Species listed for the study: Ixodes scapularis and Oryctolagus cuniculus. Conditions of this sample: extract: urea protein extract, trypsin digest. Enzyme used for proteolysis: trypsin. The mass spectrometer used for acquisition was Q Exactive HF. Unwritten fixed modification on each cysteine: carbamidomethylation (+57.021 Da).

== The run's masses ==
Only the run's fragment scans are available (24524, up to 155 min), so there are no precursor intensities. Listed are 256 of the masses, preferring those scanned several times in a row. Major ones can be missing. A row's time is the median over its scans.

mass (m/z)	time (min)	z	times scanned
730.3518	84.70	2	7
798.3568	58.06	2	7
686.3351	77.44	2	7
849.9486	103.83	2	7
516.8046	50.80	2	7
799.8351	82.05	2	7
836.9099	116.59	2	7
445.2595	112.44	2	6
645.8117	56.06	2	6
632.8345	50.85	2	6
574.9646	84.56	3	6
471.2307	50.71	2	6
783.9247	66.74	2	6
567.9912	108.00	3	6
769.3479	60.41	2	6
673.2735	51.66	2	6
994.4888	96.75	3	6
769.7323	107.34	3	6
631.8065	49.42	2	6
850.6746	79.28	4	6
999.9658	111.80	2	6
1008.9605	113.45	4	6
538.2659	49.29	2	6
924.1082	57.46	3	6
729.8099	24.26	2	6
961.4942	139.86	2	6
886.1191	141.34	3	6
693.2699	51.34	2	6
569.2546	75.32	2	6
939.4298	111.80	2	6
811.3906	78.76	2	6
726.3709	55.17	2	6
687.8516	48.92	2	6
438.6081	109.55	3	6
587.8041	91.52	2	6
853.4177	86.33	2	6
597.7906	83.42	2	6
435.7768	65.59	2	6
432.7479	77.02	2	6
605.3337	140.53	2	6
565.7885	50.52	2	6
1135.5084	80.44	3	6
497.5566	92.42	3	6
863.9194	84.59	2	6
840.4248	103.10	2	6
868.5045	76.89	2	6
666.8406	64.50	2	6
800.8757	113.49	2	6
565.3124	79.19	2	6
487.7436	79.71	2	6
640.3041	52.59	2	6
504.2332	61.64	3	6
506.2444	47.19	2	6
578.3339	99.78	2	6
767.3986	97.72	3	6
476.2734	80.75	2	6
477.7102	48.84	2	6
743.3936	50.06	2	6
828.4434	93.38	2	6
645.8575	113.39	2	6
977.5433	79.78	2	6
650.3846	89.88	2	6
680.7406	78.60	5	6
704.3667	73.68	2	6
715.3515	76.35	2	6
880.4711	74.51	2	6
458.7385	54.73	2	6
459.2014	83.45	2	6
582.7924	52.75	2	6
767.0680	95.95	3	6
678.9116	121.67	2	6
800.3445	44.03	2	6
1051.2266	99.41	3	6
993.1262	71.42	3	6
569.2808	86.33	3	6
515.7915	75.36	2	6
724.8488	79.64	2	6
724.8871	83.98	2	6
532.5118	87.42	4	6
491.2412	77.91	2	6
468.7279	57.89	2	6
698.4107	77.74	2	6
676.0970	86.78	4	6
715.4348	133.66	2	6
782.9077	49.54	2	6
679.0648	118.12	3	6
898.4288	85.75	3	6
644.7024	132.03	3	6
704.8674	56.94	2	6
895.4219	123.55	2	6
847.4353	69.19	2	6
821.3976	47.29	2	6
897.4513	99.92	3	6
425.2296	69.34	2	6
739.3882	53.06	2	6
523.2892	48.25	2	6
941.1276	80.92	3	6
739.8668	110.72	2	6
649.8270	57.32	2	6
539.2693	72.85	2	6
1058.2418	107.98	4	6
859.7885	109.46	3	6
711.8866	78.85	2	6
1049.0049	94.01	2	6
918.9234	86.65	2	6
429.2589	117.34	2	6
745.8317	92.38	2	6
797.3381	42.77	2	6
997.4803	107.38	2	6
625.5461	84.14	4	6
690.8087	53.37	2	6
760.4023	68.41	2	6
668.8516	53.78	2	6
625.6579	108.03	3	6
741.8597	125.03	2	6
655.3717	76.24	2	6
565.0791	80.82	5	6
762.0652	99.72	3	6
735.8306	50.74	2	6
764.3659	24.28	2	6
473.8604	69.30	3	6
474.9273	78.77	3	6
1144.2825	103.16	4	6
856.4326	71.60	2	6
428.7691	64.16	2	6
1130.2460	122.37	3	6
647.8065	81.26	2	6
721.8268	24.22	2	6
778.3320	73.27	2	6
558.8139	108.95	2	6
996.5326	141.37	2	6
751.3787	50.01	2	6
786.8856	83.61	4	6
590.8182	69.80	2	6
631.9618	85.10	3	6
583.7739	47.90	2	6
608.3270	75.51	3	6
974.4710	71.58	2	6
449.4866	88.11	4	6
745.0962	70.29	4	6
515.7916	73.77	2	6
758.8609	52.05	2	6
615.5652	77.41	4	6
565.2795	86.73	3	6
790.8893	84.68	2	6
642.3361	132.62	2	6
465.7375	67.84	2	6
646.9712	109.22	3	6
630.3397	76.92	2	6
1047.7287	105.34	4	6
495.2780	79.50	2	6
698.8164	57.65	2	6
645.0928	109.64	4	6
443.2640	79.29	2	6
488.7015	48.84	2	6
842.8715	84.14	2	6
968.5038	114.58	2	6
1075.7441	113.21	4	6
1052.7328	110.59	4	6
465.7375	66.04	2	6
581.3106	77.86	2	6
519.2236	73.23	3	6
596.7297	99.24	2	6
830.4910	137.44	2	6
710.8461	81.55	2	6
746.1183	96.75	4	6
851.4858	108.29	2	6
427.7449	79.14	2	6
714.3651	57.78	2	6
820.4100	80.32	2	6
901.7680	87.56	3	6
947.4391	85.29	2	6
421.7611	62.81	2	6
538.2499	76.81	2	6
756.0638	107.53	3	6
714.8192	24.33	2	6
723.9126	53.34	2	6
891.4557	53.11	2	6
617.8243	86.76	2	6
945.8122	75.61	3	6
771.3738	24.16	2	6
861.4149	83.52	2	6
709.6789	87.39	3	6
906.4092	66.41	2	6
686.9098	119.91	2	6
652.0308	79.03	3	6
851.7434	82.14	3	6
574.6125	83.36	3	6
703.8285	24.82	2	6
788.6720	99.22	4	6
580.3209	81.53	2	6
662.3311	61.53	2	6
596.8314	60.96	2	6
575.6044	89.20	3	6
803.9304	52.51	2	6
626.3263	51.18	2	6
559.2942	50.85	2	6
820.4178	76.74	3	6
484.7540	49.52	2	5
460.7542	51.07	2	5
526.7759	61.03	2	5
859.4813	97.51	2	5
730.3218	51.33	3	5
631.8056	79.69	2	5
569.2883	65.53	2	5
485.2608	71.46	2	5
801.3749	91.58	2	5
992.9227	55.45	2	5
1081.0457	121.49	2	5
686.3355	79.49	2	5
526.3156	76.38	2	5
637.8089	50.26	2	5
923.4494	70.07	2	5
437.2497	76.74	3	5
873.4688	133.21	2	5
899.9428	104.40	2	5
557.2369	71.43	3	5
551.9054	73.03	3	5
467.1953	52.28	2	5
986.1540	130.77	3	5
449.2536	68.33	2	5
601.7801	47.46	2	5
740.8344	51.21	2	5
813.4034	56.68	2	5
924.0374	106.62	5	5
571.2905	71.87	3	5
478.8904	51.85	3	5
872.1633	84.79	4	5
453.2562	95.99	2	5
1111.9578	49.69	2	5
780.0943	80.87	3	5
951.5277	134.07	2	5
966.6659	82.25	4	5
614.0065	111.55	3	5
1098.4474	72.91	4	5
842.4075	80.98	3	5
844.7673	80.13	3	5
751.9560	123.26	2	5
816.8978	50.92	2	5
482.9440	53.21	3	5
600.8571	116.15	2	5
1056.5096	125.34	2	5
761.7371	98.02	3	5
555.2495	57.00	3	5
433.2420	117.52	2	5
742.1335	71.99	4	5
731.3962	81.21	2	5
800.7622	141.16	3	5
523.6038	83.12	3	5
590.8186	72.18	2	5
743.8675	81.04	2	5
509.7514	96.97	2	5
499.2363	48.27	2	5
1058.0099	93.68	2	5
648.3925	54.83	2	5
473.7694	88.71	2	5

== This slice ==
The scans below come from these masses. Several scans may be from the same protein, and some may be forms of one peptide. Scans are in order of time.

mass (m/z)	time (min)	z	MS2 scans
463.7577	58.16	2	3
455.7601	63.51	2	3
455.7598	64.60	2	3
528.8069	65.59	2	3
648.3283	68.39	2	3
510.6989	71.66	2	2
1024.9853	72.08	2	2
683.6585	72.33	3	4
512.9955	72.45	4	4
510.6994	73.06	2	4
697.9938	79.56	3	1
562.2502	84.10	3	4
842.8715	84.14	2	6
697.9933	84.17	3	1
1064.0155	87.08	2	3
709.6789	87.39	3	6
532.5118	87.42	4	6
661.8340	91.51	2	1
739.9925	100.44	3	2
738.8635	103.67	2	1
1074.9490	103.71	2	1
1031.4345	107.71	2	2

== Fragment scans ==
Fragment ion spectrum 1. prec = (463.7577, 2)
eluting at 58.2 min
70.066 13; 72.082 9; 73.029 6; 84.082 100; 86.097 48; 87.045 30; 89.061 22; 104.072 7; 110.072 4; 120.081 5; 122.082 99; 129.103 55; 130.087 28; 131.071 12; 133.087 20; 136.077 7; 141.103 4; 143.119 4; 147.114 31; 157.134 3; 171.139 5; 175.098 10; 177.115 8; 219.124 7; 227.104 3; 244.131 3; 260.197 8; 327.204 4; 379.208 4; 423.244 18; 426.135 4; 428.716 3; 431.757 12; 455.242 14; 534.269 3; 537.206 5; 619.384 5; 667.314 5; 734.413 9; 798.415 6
Sequence: KDYM(ox)IIK
Confidence: 0.99
Source protein: Putative vitellogenin-1 (A0A4D5RGV6)
Peak annotations: K-NH3 immonium 84.082, L/I immonium 86.097, y1-H2O 129.103, y1-NH3 130.087, Y immonium 136.077, y1 147.114, b2-NH3 227.104, b2 244.131, y2 260.197, int. DYM(ox) 426.135, p-CH4SO^2 431.757, p-NH3^2 455.242, b4-NH3 537.206, y5-CH4SO 619.384, b5 667.314, y6-CH4SO 734.413, y6 798.415

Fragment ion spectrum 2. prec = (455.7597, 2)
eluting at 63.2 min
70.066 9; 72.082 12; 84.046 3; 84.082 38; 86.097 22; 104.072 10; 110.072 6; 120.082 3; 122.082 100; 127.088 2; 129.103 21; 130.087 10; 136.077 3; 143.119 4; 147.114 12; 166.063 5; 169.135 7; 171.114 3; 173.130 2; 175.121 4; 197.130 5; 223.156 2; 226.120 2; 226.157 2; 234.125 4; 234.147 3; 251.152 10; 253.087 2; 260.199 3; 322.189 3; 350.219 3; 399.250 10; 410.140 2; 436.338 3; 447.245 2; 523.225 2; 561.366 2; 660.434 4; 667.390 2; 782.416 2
Relative to scan 1, the neutral mass is about 16.00 Da lighter. Shared peaks include scan 1's y1 and y2. Moved by the same mass: scan 1's y6 to 782.416.
Sequence: KDYMIIK
Confidence: 0.99
Source protein: Putative vitellogenin-1 (A0A4D5RGV6)
Peak annotations: K-NH3 immonium 84.082, L/I immonium 86.097, y1-H2O 129.103, y1-NH3 130.087, Y immonium 136.077, y1 147.114, b2-H2O 226.120, y2 260.199, p-NH3^2 447.245, y5 667.390, y6 782.416

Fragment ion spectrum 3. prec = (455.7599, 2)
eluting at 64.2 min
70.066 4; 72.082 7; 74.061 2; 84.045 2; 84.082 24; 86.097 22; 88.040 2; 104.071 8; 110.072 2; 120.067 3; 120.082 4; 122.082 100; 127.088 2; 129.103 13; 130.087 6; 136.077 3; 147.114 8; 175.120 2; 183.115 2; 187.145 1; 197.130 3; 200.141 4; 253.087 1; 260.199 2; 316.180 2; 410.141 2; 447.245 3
Sequence: KDYMIIK
Confidence: 0.90
Source protein: Putative vitellogenin-1 (A0A4D5RGV6)
Peak annotations: K-NH3 immonium 84.082, L/I immonium 86.097, D immonium 88.040, y1-H2O 129.103, y1-NH3 130.087, Y immonium 136.077, y1 147.114, y2 260.199, p-NH3^2 447.245

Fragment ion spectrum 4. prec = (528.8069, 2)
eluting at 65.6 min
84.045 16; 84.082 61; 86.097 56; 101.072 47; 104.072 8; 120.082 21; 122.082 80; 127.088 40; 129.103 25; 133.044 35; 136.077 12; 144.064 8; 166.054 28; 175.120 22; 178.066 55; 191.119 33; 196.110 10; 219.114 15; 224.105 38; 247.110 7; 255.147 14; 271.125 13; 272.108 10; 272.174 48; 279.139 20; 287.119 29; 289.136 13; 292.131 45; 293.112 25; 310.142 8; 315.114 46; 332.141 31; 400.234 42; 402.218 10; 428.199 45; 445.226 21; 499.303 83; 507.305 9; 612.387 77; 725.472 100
Sequence: CK(carb)LLVQPR
Confidence: 0.50
Lower-ranked matches: (carb)-CKLLVQPR (0.35)
Too few site-determining ions to place the modification firmly.
Source protein: Putative vitellogenin-1 (A0A4D5RGV6)
Peak annotations, assuming the first: Q-NH3 immonium 84.045, L/I immonium 86.097, Q immonium 101.072, a1 133.044, y1 175.120, y2-NH3 255.147, y2 272.174, b2-NH3 315.114, b2 332.141, y3 400.234, b3-NH3 428.199, b3 445.226, y4 499.303, y5 612.387, y6 725.472

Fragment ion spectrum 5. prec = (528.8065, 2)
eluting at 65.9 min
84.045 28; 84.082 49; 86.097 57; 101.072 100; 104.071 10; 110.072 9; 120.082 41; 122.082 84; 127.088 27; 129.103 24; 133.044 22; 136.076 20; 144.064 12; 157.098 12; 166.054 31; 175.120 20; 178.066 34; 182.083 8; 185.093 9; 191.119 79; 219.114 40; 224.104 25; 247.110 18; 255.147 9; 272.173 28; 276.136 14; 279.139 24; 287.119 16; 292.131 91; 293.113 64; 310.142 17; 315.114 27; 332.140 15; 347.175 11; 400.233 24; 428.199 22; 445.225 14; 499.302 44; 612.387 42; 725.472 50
Sequence: CK(carb)LLVQPR
Confidence: 0.60
Lower-ranked matches: (carb)-CKLLVQPR (0.30)
Too few site-determining ions to place the modification firmly.
Source protein: Putative vitellogenin-1 (A0A4D5RGV6)
Peak annotations, assuming the first: Q-NH3 immonium 84.045, L/I immonium 86.097, Q immonium 101.072, a1 133.044, y1 175.120, y2-NH3 255.147, y2 272.173, b2-NH3 315.114, b2 332.140, y3 400.233, b3-NH3 428.199, b3 445.225, y4 499.302, y5 612.387, y6 725.472

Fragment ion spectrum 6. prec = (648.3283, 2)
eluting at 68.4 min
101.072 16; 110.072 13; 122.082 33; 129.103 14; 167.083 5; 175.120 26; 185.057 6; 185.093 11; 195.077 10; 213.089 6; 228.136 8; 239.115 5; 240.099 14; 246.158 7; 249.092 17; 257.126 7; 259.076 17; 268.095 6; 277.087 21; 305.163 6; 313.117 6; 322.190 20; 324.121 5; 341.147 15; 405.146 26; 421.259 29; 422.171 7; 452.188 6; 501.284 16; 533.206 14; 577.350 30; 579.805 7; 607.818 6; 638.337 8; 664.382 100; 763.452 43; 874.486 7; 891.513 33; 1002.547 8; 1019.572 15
Sequence: M(ox)EQQVSGVVFR
Confidence: 0.99
Source protein: Putative vitellogenin-1 (A0A4D5RGV6)
Peak annotations: Q immonium 101.072, y1 175.120, b2-CH4SO 213.089, int. QV 228.136, a2 249.092, int. QQ 257.126, b2-H2O 259.076, b2 277.087, y2-NH3 305.163, y2 322.190, b3-CH4SO 341.147, b3 405.146, y3 421.259, y9-H2O^2 501.284, b4 533.206, y5 577.350, y6 664.382, y7 763.452, y8-NH3 874.486, y8 891.513, y9-NH3 1002.547, y9 1019.572

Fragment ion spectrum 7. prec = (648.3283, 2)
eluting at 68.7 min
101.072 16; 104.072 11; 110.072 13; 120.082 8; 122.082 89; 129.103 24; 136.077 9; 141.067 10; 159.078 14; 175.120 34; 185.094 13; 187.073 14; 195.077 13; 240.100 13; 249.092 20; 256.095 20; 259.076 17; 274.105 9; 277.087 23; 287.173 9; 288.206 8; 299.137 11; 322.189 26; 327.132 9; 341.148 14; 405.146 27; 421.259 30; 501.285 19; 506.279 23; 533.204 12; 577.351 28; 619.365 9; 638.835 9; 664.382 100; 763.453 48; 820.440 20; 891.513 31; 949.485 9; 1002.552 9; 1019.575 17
The same precursor as scan 6 and at about the same time. Recurring here: that scan's y1, y2, y3, y5, y6, y7, y8 and y9.
Sequence: M(ox)EQQVSGVVFR
Confidence: 0.99
Source protein: Putative vitellogenin-1 (A0A4D5RGV6)
Peak annotations: Q immonium 101.072, F immonium 120.082, y1 175.120, a2 249.092, b2-H2O 259.076, b2 277.087, y2 322.189, b3-CH4SO 341.148, b3 405.146, y3 421.259, y9-H2O^2 501.285, b4 533.204, y5 577.351, y6 664.382, y7 763.453, y8 891.513, y9-NH3 1002.552, y9 1019.575
Likely co-fragmented peptide: ADSAESNLSMIR [z=2] - b2 187.073, b3 274.105, y2 288.206, y4 506.279, y5 619.365, y7 820.440, y8 949.485

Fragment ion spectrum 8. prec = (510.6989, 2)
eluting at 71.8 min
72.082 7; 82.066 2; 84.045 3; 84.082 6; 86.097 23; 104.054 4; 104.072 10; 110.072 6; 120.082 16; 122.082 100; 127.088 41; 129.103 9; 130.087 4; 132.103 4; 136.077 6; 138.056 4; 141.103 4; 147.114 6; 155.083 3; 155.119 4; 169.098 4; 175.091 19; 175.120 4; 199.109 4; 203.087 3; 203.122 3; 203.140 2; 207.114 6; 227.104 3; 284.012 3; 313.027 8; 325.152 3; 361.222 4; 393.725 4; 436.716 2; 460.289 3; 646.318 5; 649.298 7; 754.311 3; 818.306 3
Sequence: AMDM(ox)M(ox)FDK
Confidence: 0.90
Source protein: Putative vitellogenin-1 (A0A4D5RGV6)
Peak annotations: K-NH3 immonium 84.082, M immonium 104.054, F immonium 120.082, y1-H2O 129.103, y1-NH3 130.087, y1 147.114, a2 175.091, b2 203.087, y6-CH4SO 754.311, y6 818.306

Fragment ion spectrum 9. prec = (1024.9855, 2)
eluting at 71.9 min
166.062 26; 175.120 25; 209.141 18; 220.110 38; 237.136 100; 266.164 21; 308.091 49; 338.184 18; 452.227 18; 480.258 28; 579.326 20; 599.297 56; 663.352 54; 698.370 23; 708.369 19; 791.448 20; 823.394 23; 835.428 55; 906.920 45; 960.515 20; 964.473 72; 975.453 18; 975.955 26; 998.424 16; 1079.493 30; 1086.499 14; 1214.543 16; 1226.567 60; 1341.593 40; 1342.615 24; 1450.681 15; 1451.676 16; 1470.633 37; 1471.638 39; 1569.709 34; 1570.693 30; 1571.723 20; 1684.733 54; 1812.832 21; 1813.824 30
Sequence: VHKDVEDFDEHVFNYR
Confidence: 0.99
Source protein: Putative vitellogenin-1 (A0A4D5RGV6)
Peak annotations: y1 175.120, a2 209.141, b2 237.136, int. HK 266.164, y2 338.184, y3 452.227, b4 480.258, b5 579.326, y4 599.297, y5 698.370, b6 708.369, b7 823.394, y6 835.428, y14^2 906.920, y7 964.473, y15^2 975.453, y15^2+i 975.955, y8 1079.493, b10 1214.543, y9 1226.567, y10 1341.593, b12 1450.681, b12+i 1451.676, y11 1470.633, y11+i 1471.638, y12 1569.709, y13 1684.733, y14 1812.832, y14+i 1813.824

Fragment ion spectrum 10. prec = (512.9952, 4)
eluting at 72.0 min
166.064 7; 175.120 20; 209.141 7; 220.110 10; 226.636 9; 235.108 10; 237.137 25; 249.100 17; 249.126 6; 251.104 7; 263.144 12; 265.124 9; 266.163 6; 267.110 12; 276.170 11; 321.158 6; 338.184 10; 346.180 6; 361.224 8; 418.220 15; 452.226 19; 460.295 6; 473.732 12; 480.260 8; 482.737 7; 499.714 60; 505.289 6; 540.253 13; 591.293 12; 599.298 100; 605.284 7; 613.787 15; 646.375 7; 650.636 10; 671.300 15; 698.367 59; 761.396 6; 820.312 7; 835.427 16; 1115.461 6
Same neutral mass as scan 9, in a different charge state and at about the same time. Shared peaks include that scan's b2, b4, y1, y2, y3, y4, y5 and y6.
Sequence: VHKDVEDFDEHVFNYR
Confidence: 0.99
Source protein: Putative vitellogenin-1 (A0A4D5RGV6)
Peak annotations: y1 175.120, a2 209.141, b2 237.137, int. EH-H2O 249.100, int. HK 266.163, int. EH 267.110, y2-NH3 321.158, y2 338.184, b6-NH3^2 346.180, y6^2 418.220, y3 452.226, y7-H2O^2 473.732, b4 480.260, y7^2 482.737, y8^2 540.253, y4 599.298, y9^2 613.787, y15^3 650.636, y10^2 671.300, y5 698.367, y6 835.427

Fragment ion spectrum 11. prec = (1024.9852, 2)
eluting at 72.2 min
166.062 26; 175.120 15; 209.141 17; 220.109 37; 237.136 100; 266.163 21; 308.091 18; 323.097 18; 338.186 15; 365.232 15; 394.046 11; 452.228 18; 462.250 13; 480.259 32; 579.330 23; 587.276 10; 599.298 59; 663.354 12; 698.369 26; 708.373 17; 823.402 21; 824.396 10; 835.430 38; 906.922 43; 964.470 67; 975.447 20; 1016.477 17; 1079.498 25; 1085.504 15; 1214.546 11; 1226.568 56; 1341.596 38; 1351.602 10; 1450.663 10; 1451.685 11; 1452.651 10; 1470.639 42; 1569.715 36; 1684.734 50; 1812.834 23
The same precursor as scan 9 and at about the same time. Shared peaks include scan 9's y9, y10, y11, y12, y13, y14, y14^2 and y15^2.
Sequence: VHKDVEDFDEHVFNYR
Confidence: 0.99
Source protein: Putative vitellogenin-1 (A0A4D5RGV6)
Peak annotations: y1 175.120, a2 209.141, b2 237.136, int. HK 266.163, y2 338.186, b3 365.232, y3 452.228, b4-H2O 462.250, b4 480.259, b5 579.330, y4 599.298, y5 698.369, b6 708.373, b7 823.402, y6 835.430, y14^2 906.922, y7 964.470, y15^2 975.447, p-NH3^2 1016.477, y8 1079.498, b9 1085.504, b10 1214.546, y9 1226.568, y10 1341.596, b11 1351.602, b12 1450.663, y11 1470.639, y12 1569.715, y13 1684.734, y14 1812.834

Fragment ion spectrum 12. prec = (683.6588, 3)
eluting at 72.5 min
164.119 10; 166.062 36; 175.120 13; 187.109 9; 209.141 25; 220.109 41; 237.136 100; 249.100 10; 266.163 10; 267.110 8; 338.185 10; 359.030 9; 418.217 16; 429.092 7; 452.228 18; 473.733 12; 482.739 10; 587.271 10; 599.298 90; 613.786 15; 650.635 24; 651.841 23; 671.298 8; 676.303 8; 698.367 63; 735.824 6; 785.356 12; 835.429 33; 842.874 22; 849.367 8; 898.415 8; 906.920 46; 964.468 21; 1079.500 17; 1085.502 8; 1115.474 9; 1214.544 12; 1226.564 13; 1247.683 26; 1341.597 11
Same neutral mass as scan 11, in a different charge state and at about the same time. Recurring here: scan 11's y4, y5, y6, y7, y8, y9, y10 and y14^2.
Sequence: VHKDVEDFDEHVFNYR
Confidence: 0.99
Source protein: Putative vitellogenin-1 (A0A4D5RGV6)
Peak annotations: y1 175.120, a2 209.141, b2 237.136, int. EH-H2O 249.100, int. HK 266.163, int. EH 267.110, y2 338.185, y6^2 418.217, y3 452.228, y7-H2O^2 473.733, y7^2 482.739, y4 599.298, y9^2 613.786, y15^3 650.635, y10^2 671.298, b11^2 676.303, y5 698.367, y11^2 735.824, y12^2 785.356, y6 835.429, y13^2 842.874, y14^2 906.920, y7 964.468, y8 1079.500, b9 1085.502, b10 1214.544, y9 1226.564, y10 1341.597

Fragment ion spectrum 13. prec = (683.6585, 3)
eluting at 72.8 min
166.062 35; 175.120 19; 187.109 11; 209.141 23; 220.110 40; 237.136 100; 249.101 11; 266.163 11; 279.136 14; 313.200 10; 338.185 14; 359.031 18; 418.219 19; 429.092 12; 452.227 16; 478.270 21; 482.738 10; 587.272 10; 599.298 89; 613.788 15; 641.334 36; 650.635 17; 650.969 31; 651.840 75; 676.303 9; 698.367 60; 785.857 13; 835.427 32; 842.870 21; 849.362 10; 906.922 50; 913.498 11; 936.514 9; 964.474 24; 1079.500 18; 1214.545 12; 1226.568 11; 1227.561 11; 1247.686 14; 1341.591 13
Same precursor as scan 12 and at about the same time. Shared peaks include scan 12's y7^2, y8, y9, y9^2, y10, y13^2, y14^2 and y15^3.
Sequence: VHKDVEDFDEHVFNYR
Confidence: 0.99
Source protein: Putative vitellogenin-1 (A0A4D5RGV6)
Peak annotations: y1 175.120, a2 209.141, b2 237.136, int. HK 266.163, y2 338.185, y6^2 418.219, y3 452.227, y7^2 482.738, y4 599.298, y9^2 613.788, y15^3 650.635, y15^3+i 650.969, b11^2 676.303, y5 698.367, y6 835.427, y13^2 842.870, y14^2 906.922, y7 964.474, y8 1079.500, b10 1214.545, y9 1226.568, y10 1341.591

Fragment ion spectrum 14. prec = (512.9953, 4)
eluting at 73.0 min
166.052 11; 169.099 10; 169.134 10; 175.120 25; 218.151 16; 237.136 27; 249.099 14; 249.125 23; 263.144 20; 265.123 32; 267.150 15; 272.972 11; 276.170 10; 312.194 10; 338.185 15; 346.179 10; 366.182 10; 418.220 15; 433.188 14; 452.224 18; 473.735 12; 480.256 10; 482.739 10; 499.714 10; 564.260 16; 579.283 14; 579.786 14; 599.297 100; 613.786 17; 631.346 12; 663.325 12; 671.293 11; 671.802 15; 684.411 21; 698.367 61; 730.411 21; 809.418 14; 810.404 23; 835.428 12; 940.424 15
The same precursor as scan 10. Shared peaks include scan 10's y2, y3, y4, y5, y6, y6^2, y7^2 and y9^2.
Sequence: VHKDVEDFDEHVFNYR
Confidence: 0.99
Source protein: Putative vitellogenin-1 (A0A4D5RGV6)
Peak annotations: y1 175.120, b2 237.136, y2 338.185, b6-NH3^2 346.179, int. EHV 366.182, y6^2 418.220, y3 452.224, y7-H2O^2 473.735, b4 480.256, y7^2 482.739, y4 599.297, y9^2 613.786, y5 698.367, y6 835.428

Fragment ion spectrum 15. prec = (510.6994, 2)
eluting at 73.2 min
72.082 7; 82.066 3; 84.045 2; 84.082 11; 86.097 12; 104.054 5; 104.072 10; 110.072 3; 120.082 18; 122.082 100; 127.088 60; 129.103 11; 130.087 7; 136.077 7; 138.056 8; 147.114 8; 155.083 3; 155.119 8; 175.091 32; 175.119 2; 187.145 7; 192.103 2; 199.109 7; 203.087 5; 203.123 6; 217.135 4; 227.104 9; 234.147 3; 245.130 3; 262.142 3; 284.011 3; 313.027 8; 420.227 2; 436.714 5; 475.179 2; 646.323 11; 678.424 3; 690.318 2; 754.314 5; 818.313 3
Same precursor as scan 8. The peaks in common include scan 8's b2, y1 and y6.
Sequence: AMDM(ox)M(ox)FDK
Confidence: 0.99
Source protein: Putative vitellogenin-1 (A0A4D5RGV6)
Peak annotations: K-NH3 immonium 84.082, M immonium 104.054, F immonium 120.082, y1-H2O 129.103, y1-NH3 130.087, y1 147.114, a2 175.091, b2 203.087, y2 262.142, y7^2 475.179, y6-CH4SO 754.314, y6 818.313

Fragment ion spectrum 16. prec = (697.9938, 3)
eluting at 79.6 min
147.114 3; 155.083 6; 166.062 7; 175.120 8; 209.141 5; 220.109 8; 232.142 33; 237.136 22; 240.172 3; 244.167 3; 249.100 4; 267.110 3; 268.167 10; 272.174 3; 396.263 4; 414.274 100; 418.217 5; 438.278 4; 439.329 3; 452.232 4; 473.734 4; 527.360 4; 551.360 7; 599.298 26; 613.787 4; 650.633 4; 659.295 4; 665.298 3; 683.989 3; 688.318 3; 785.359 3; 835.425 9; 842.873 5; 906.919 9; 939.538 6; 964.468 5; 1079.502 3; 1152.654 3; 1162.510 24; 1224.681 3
Against scan 9, this peptide measures about 43.00 Da heavier. Shared peaks include that scan's b2, y1, y3, y4, y6, y7 and y8.
Sequence: VHK(carb)DVEDFDEHVFNYR
Confidence: 0.85
Lower-ranked matches: (carb)-VHKDVEDFDEHVFNYR (0.05)
Too few site-determining ions to place the modification firmly.
Source protein: Putative vitellogenin-1 (A0A4D5RGV6)
Peak annotations, assuming the first: y1 175.120, a2 209.141, b2 237.136, y6^2 418.217, y3 452.232, y7-H2O^2 473.734, y4 599.298, y9^2 613.787, y12^2 785.359, y6 835.425, y13^2 842.873, y7 964.468, y8 1079.502

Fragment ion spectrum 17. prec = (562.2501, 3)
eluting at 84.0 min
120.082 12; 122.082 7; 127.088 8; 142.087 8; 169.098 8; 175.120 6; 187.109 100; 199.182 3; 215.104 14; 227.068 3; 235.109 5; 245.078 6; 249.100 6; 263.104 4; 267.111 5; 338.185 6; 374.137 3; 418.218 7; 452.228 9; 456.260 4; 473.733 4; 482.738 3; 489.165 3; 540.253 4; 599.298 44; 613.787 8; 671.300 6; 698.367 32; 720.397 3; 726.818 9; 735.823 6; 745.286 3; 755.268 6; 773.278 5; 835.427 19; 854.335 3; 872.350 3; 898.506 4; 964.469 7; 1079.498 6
Relative to scan 10, the neutral mass is about 364.22 Da lighter. Shared peaks include that scan's y4, y5, y6, y6^2, y7^2, y8^2, y9^2 and y10^2.
Sequence: DVEDFDEHVFNYR
Confidence: 0.99
Source protein: Putative vitellogenin-1 (A0A4D5RGV6)
Peak annotations: F immonium 120.082, y1 175.120, a2 187.109, b2 215.104, int. ED-H2O 227.068, int. DF-CO 235.109, int. ED 245.078, int. EH-H2O 249.100, int. DF 263.104, int. EH 267.111, y2 338.185, y6^2 418.218, y3 452.228, y7-H2O^2 473.733, y7^2 482.738, y8^2 540.253, y4 599.298, y9^2 613.787, y10^2 671.300, y5 698.367, y11-H2O^2 726.818, y11^2 735.823, y6 835.427, y7 964.469, y8 1079.498

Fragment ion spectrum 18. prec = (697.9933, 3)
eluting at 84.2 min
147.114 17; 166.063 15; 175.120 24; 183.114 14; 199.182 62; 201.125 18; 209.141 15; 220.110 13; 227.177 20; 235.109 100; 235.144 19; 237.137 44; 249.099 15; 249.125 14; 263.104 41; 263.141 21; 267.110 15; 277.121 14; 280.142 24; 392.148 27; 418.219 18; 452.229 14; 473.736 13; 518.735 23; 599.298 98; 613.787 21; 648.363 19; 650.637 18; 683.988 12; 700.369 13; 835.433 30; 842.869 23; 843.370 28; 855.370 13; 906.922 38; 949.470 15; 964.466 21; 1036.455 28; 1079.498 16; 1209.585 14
Sequence: VHK(carb)DVEDFDEHVFNYR
Confidence: 0.45
Lower-ranked matches: (carb)-VHKDVEDFDEHVFNYR (0.35); anything else (0.20)
Too few site-determining ions to place the modification firmly.
Source protein: Putative vitellogenin-1 (A0A4D5RGV6), if the peptide is right
Peak annotations, assuming the first: y1 175.120, a2 209.141, b2 237.137, int. EDF 392.148, y6^2 418.219, y3 452.229, y7-H2O^2 473.736, y4 599.298, y9^2 613.787, y6 835.433, y13^2 842.869, y13^2+i 843.370, y7 964.466, y8 1079.498

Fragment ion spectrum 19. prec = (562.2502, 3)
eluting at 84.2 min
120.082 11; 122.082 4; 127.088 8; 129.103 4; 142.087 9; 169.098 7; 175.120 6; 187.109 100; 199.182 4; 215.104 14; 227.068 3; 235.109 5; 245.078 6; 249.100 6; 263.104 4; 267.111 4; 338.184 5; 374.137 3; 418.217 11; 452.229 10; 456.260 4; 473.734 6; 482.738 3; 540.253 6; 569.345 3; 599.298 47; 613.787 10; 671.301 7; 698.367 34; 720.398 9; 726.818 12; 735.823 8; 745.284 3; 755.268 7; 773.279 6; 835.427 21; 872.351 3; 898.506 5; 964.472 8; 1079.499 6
The same precursor as scan 17 and at about the same time. The peaks in common include that scan's y6^2, y7, y7^2, y8, y8^2, y9^2, y10^2 and y11^2.
Sequence: DVEDFDEHVFNYR
Confidence: 0.99
Source protein: Putative vitellogenin-1 (A0A4D5RGV6)
Peak annotations: F immonium 120.082, y1 175.120, a2 187.109, b2 215.104, int. ED-H2O 227.068, int. DF-CO 235.109, int. ED 245.078, int. EH-H2O 249.100, int. DF 263.104, int. EH 267.111, y2 338.184, y6^2 418.217, y3 452.229, y7-H2O^2 473.734, y7^2 482.738, y8^2 540.253, y4 599.298, y9^2 613.787, y10^2 671.301, y5 698.367, y11-H2O^2 726.818, y11^2 735.823, y6 835.427, y7 964.472, y8 1079.499

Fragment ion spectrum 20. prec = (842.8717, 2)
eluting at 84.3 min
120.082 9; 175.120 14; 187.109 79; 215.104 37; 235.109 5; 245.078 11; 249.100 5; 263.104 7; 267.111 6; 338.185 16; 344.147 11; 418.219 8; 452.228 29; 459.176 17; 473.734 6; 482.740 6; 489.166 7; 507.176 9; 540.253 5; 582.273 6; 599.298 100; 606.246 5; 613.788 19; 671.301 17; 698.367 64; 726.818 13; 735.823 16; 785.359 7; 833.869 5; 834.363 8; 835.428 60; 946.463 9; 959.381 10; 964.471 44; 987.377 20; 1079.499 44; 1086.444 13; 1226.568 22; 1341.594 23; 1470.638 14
The same neutral mass as scan 19, at another charge and at about the same time. Recurring here: that scan's y6^2, y7, y7^2, y8, y8^2, y9^2, y10^2 and y11^2.
Sequence: DVEDFDEHVFNYR
Confidence: 0.99
Source protein: Putative vitellogenin-1 (A0A4D5RGV6)
Peak annotations: F immonium 120.082, y1 175.120, a2 187.109, b2 215.104, int. DF-CO 235.109, int. ED 245.078, int. EH-H2O 249.100, int. DF 263.104, int. EH 267.111, y2 338.185, b3 344.147, y6^2 418.219, y3 452.228, b4 459.176, y7-H2O^2 473.734, y7^2 482.740, int. EDFD 507.176, y8^2 540.253, y4-NH3 582.273, y4 599.298, b5 606.246, y9^2 613.788, y10^2 671.301, y5 698.367, y11-H2O^2 726.818, y11^2 735.823, y12^2 785.359, p-H2O^2 833.869, p-NH3^2 834.363, y6 835.428, y7-H2O 946.463, a8 959.381, y7 964.471, b8 987.377, y8 1079.499, b9 1086.444, y9 1226.568, y10 1341.594, y11 1470.638

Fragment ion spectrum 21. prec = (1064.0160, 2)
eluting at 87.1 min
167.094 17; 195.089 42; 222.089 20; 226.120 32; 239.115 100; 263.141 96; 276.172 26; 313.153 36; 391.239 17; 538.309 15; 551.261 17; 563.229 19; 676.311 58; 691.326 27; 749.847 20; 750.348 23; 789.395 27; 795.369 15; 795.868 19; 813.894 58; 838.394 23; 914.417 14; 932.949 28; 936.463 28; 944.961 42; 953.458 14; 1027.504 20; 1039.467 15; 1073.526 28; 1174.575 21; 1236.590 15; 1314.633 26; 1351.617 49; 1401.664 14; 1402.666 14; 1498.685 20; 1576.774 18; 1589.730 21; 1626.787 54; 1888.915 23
Sequence: THPQSPHEIFHYDFKPF
Confidence: 0.99
Source protein: a variant or close relative of Putative vitellogenin-1 (A0A4D5RGV6)
Peak annotations: b2 239.115, y2 263.141, int. PQS 313.153, y3 391.239, y4 538.309, b5 551.261, int. FHYD 563.229, int. PQSPHE 676.311, b13^2 795.369, b13^2+i 795.868, b8 914.417, b15^2 932.949, y15^2 944.961, y7 953.458, b9 1027.504, b10 1174.575, y12 1576.774, b13 1589.730, y15 1888.915

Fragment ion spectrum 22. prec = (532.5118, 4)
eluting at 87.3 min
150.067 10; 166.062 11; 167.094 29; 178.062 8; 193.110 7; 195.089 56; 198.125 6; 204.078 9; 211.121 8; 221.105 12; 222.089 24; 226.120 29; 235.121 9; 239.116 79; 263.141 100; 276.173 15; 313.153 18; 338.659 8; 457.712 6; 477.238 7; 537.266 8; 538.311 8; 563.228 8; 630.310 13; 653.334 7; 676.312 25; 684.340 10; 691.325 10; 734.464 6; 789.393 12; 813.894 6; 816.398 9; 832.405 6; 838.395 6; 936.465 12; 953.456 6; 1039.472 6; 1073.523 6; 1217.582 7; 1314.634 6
The same neutral mass as scan 21, at another charge and at about the same time. The peaks in common include scan 21's b2, y2, y4 and y7.
Sequence: THPQSPHEIFHYDFKPF
Confidence: 0.99
Source protein: a variant or close relative of Putative vitellogenin-1 (A0A4D5RGV6)
Peak annotations: int. PQ-CO 198.125, a2 211.121, b2-H2O 221.105, int. PQ 226.120, int. HP 235.121, b2 239.116, y2 263.141, int. FK 276.173, int. PQS 313.153, b8^2 457.712, y7^2 477.238, y4 538.311, int. FHYD 563.228, y15^3 630.310, y5 653.334, int. PQSPHE 676.312, y6 816.398, y13^2 832.405, y7 953.456

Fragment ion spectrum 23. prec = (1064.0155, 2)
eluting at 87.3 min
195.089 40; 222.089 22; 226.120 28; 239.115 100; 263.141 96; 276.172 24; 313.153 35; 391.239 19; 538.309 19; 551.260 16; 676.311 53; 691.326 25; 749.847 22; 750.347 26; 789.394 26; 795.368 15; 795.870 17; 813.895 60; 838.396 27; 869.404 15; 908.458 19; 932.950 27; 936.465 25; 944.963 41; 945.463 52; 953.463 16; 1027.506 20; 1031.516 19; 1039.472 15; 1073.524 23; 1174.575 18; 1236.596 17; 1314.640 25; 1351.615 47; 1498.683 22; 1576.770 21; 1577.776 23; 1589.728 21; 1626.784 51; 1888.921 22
The same precursor as scan 21 and at about the same time. Shared peaks include scan 21's b15^2, y2, y3, y4, y7, y12, y15 and y15^2.
Sequence: THPQSPHEIFHYDFKPF
Confidence: 0.90
Source protein: a variant or close relative of Putative vitellogenin-1 (A0A4D5RGV6)
Peak annotations: b2 239.115, y2 263.141, int. PQS 313.153, y3 391.239, y4 538.309, b5 551.260, int. PQSPHE 676.311, b13^2 795.368, b13^2+i 795.870, b15^2 932.950, y15^2 944.963, y15^2+i 945.463, y7 953.463, b9 1027.506, b10 1174.575, y12 1576.770, y12+i 1577.776, b13 1589.728, y15 1888.921

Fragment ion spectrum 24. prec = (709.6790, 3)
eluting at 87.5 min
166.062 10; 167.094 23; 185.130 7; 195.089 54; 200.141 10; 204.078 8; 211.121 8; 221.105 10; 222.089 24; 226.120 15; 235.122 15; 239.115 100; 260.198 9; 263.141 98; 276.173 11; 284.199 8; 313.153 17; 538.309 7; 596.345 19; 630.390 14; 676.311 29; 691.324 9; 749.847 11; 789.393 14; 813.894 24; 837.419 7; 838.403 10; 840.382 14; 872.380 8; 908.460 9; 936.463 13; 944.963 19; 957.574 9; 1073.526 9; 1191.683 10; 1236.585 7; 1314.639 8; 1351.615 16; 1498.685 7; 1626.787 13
The same neutral mass as scan 23, at another charge and at about the same time. The peaks in common include that scan's b2, y2, y4 and y15^2.
Sequence: THPQSPHEIFHYDFKPF
Confidence: 0.60
Lower-ranked matches: anything else (0.40)
Source protein: a variant or close relative of Putative vitellogenin-1 (A0A4D5RGV6), if the peptide is right
Peak annotations: a2 211.121, b2-H2O 221.105, b2 239.115, y2 263.141, int. PQS 313.153, y4 538.309, y15^2 944.963

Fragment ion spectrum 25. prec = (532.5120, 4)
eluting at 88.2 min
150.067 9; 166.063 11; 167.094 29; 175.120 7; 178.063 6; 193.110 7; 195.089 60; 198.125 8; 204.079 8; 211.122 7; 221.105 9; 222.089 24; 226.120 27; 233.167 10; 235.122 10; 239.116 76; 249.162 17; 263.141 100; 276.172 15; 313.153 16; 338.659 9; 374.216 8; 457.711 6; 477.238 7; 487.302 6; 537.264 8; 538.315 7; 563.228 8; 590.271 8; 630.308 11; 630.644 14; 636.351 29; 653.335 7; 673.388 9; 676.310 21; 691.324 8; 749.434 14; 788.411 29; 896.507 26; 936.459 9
Same precursor as scan 22. Shared peaks include scan 22's b2, b8^2, y2, y5, y7^2 and y15^3.
Sequence: THPQSPHEIFHYDFKPF
Confidence: 0.90
Source protein: a variant or close relative of Putative vitellogenin-1 (A0A4D5RGV6)
Peak annotations: a2 211.122, b2-H2O 221.105, b2 239.116, y2 263.141, int. PQS 313.153, b8^2 457.711, y7^2 477.238, int. FHYD 563.228, y15^3 630.308, y15^3+i 630.644, y5 653.335, int. PQSPHE 676.310, y15-NH3^2 936.459

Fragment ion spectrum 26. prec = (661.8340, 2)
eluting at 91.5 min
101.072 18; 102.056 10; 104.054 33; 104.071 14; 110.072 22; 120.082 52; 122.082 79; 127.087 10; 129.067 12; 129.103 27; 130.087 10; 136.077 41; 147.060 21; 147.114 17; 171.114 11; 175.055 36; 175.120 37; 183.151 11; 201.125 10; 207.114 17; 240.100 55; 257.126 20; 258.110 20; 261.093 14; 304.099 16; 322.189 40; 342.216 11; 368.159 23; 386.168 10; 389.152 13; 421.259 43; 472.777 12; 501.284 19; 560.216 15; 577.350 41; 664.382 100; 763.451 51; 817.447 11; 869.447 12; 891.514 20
Against scan 6, this peptide measures about 27.01 Da heavier. Recurring here: that scan's y1, y2, y3, y5, y6, y7 and y8. Shifted by that mass: that scan's b2 to 304.099, b4 to 560.216.
Sequence: (carb)-MEQQVSGVVFR
Confidence: 0.90
Source protein: Putative vitellogenin-1 (A0A4D5RGV6)
Peak annotations: Q immonium 101.072, E immonium 102.056, M immonium 104.054, F immonium 120.082, a1 147.060, b1 175.055, y1 175.120, int. EQ-H2O 240.100, int. QQ 257.126, int. EQ 258.110, b2 304.099, y2 322.189, int. EQQ-H2O 368.159, int. EQQ 386.168, y3 421.259, y9-H2O^2 501.284, b4 560.216, y5 577.350, y6 664.382, y7 763.451, y8 891.514

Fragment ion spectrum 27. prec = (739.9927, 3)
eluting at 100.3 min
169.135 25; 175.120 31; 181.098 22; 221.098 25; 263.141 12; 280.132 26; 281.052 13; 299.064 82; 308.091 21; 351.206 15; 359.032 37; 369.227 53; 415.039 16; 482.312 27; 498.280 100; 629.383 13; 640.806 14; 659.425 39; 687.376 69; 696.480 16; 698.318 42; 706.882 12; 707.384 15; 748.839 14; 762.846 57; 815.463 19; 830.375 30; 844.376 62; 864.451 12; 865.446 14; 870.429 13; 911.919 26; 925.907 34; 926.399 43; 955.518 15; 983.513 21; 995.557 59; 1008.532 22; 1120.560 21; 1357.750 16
Sequence: RNEIGWNIHCDEYYFMA
Confidence: 0.99
Source protein: a variant or close relative of Putative vitellogenin-1 (A0A4D5RGV6)
Peak annotations: y2 221.098, b10^2 640.806, b11^2 698.318, b12^2 762.846, b13^2 844.376, b7 870.429, b14^2 925.907, a8 955.518, b8 983.513

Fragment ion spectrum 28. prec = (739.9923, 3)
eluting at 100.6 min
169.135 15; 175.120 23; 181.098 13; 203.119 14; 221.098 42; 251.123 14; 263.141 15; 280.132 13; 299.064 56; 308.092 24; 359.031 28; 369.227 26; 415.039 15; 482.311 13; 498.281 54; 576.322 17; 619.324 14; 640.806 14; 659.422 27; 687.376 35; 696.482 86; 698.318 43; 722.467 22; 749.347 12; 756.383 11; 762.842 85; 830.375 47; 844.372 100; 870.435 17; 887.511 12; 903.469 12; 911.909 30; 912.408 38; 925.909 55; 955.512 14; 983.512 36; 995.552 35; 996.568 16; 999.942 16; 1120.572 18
The same precursor as scan 27 and at about the same time. Shared peaks include that scan's b7, b8, b10^2, b11^2, b12^2, b13^2, b14^2 and y2.
Sequence: RNEIGWNIHCDEYYFMA
Confidence: 0.99
Source protein: a variant or close relative of Putative vitellogenin-1 (A0A4D5RGV6)
Peak annotations: y2 221.098, b10^2 640.806, b11^2 698.318, b6 756.383, b12^2 762.842, b13^2 844.372, b7 870.435, b14^2 925.909, a8 955.512, b8 983.512, b9 1120.572

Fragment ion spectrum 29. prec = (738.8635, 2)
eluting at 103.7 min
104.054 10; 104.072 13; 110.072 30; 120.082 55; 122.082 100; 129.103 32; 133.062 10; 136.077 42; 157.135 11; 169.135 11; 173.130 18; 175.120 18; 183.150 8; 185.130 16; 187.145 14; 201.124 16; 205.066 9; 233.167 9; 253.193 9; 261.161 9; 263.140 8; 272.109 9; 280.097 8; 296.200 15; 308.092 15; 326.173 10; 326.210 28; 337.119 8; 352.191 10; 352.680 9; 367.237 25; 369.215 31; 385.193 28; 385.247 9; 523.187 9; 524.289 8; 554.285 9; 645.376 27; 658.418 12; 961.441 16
Sequence: IAMSIPIDIDAGM(ox)N
Confidence: 0.90
Source protein: a variant or close relative of Putative vitellogenin-1 (A0A4D5RGV6)
Peak annotations: M immonium 104.054, y1 133.062, a2 157.135, b2 185.130, y2 280.097, y3 337.119, b4-H2O 385.193, y5 523.187, y9 961.441

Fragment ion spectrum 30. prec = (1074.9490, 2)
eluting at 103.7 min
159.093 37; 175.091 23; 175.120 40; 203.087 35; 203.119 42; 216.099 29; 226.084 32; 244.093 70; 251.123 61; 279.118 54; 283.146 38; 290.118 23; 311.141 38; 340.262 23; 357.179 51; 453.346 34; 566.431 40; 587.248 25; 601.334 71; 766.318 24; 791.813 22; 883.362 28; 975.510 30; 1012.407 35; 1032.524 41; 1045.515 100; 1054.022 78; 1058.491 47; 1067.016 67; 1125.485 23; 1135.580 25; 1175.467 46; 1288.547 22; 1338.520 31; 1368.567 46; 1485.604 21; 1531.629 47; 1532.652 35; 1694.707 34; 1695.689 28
Sequence: NEIGWNIHCDEYYFMAS
Confidence: 0.75
Lower-ranked matches: anything else (0.25)
Source protein: a variant or close relative of Putative vitellogenin-1 (A0A4D5RGV6), if the peptide is right
Peak annotations: W immonium 159.093, a2 216.099, b2-H2O 226.084, b2 244.093, y3-H2O 290.118, b3 357.179, b12^2 766.318, b11 1368.567, b12 1531.629, b13 1694.707

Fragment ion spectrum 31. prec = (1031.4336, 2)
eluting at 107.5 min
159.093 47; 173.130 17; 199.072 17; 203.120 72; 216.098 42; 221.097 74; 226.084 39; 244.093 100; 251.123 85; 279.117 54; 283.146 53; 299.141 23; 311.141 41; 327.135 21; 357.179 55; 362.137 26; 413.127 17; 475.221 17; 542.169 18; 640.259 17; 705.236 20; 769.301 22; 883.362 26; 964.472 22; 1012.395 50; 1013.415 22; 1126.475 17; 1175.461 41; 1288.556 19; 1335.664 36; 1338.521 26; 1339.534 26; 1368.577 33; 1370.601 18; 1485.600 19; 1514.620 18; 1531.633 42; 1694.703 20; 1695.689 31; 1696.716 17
Sequence: NEIGWNIHCDEYYFMA
Confidence: 0.90
Source protein: a variant or close relative of Putative vitellogenin-1 (A0A4D5RGV6)
Peak annotations: W immonium 159.093, a2 216.098, y2 221.097, b2-H2O 226.084, b2 244.093, b3 357.179, int. HCD 413.127, int. HCDE 542.169, b8 964.472, b11 1368.577, b12-NH3 1514.620, b12 1531.633, b13 1694.703

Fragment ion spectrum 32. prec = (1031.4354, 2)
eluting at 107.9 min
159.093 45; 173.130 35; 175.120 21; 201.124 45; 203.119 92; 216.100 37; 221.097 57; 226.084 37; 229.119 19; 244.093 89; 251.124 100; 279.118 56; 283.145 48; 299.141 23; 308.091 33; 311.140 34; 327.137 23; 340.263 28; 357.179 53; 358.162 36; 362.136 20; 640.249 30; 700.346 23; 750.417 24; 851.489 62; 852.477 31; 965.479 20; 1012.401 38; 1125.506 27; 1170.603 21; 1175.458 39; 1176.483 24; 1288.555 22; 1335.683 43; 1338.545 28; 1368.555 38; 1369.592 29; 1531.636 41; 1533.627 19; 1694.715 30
Same precursor as scan 31 and at about the same time. The peaks in common include that scan's b2, b3, b11, b12, b13 and y2.
Sequence: NEIGWNIHCDEYYFMA
Confidence: 0.85
Lower-ranked matches: anything else (0.15)
Source protein: a variant or close relative of Putative vitellogenin-1 (A0A4D5RGV6)
Peak annotations: W immonium 159.093, a2 216.100, y2 221.097, b2-H2O 226.084, b2 244.093, b3 357.179, b11 1368.555, b12 1531.636, b13 1694.715

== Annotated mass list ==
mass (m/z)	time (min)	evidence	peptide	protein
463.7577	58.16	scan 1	KDYM(ox)IIK	Putative vitellogenin-1 (A0A4D5RGV6)
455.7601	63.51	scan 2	KDYMIIK	Putative vitellogenin-1 (A0A4D5RGV6)
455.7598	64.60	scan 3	KDYMIIK	Putative vitellogenin-1 (A0A4D5RGV6)
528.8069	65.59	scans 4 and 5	CK(carb)LLVQPR (site uncertain)	Putative vitellogenin-1 (A0A4D5RGV6)
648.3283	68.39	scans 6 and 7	M(ox)EQQVSGVVFR	Putative vitellogenin-1 (A0A4D5RGV6)
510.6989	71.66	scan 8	AMDM(ox)M(ox)FDK	Putative vitellogenin-1 (A0A4D5RGV6)
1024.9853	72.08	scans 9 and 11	VHKDVEDFDEHVFNYR	Putative vitellogenin-1 (A0A4D5RGV6)
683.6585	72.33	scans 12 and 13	VHKDVEDFDEHVFNYR	Putative vitellogenin-1 (A0A4D5RGV6)
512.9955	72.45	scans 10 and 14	VHKDVEDFDEHVFNYR	Putative vitellogenin-1 (A0A4D5RGV6)
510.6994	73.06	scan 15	AMDM(ox)M(ox)FDK	Putative vitellogenin-1 (A0A4D5RGV6)
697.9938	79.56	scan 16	VHK(carb)DVEDFDEHVFNYR (site uncertain)	Putative vitellogenin-1 (A0A4D5RGV6)
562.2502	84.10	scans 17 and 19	DVEDFDEHVFNYR	Putative vitellogenin-1 (A0A4D5RGV6)
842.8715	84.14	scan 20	DVEDFDEHVFNYR	Putative vitellogenin-1 (A0A4D5RGV6)
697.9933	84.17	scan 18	VHK(carb)DVEDFDEHVFNYR (only a guess)	Putative vitellogenin-1 (A0A4D5RGV6), if the peptide is right
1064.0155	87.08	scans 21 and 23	THPQSPHEIFHYDFKPF	a variant or close relative of Putative vitellogenin-1 (A0A4D5RGV6)
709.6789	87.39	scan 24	THPQSPHEIFHYDFKPF (uncertain)	a variant or close relative of Putative vitellogenin-1 (A0A4D5RGV6), if the peptide is right
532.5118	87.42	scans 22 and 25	THPQSPHEIFHYDFKPF	a variant or close relative of Putative vitellogenin-1 (A0A4D5RGV6)
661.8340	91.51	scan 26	(carb)-MEQQVSGVVFR	Putative vitellogenin-1 (A0A4D5RGV6)
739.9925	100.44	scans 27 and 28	RNEIGWNIHCDEYYFMA	a variant or close relative of Putative vitellogenin-1 (A0A4D5RGV6)
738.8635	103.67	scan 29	IAMSIPIDIDAGM(ox)N	a variant or close relative of Putative vitellogenin-1 (A0A4D5RGV6)
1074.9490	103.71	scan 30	NEIGWNIHCDEYYFMAS (uncertain)	a variant or close relative of Putative vitellogenin-1 (A0A4D5RGV6), if the peptide is right
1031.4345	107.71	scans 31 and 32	NEIGWNIHCDEYYFMA	a variant or close relative of Putative vitellogenin-1 (A0A4D5RGV6)

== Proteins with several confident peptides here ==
- Scans 1, 2, 3, 4, 5, 6, 7, 8, 9, 10, 11, 12, 13, 14, 15, 16, 17, 19, 20, 21, 22, 23, 25, 26, 27, 28, 29, 31 and 32: 10 peptides of Putative vitellogenin-1 (A0A4D5RGV6) or of its close relatives. Scans 18, 24 and 30 may belong here too.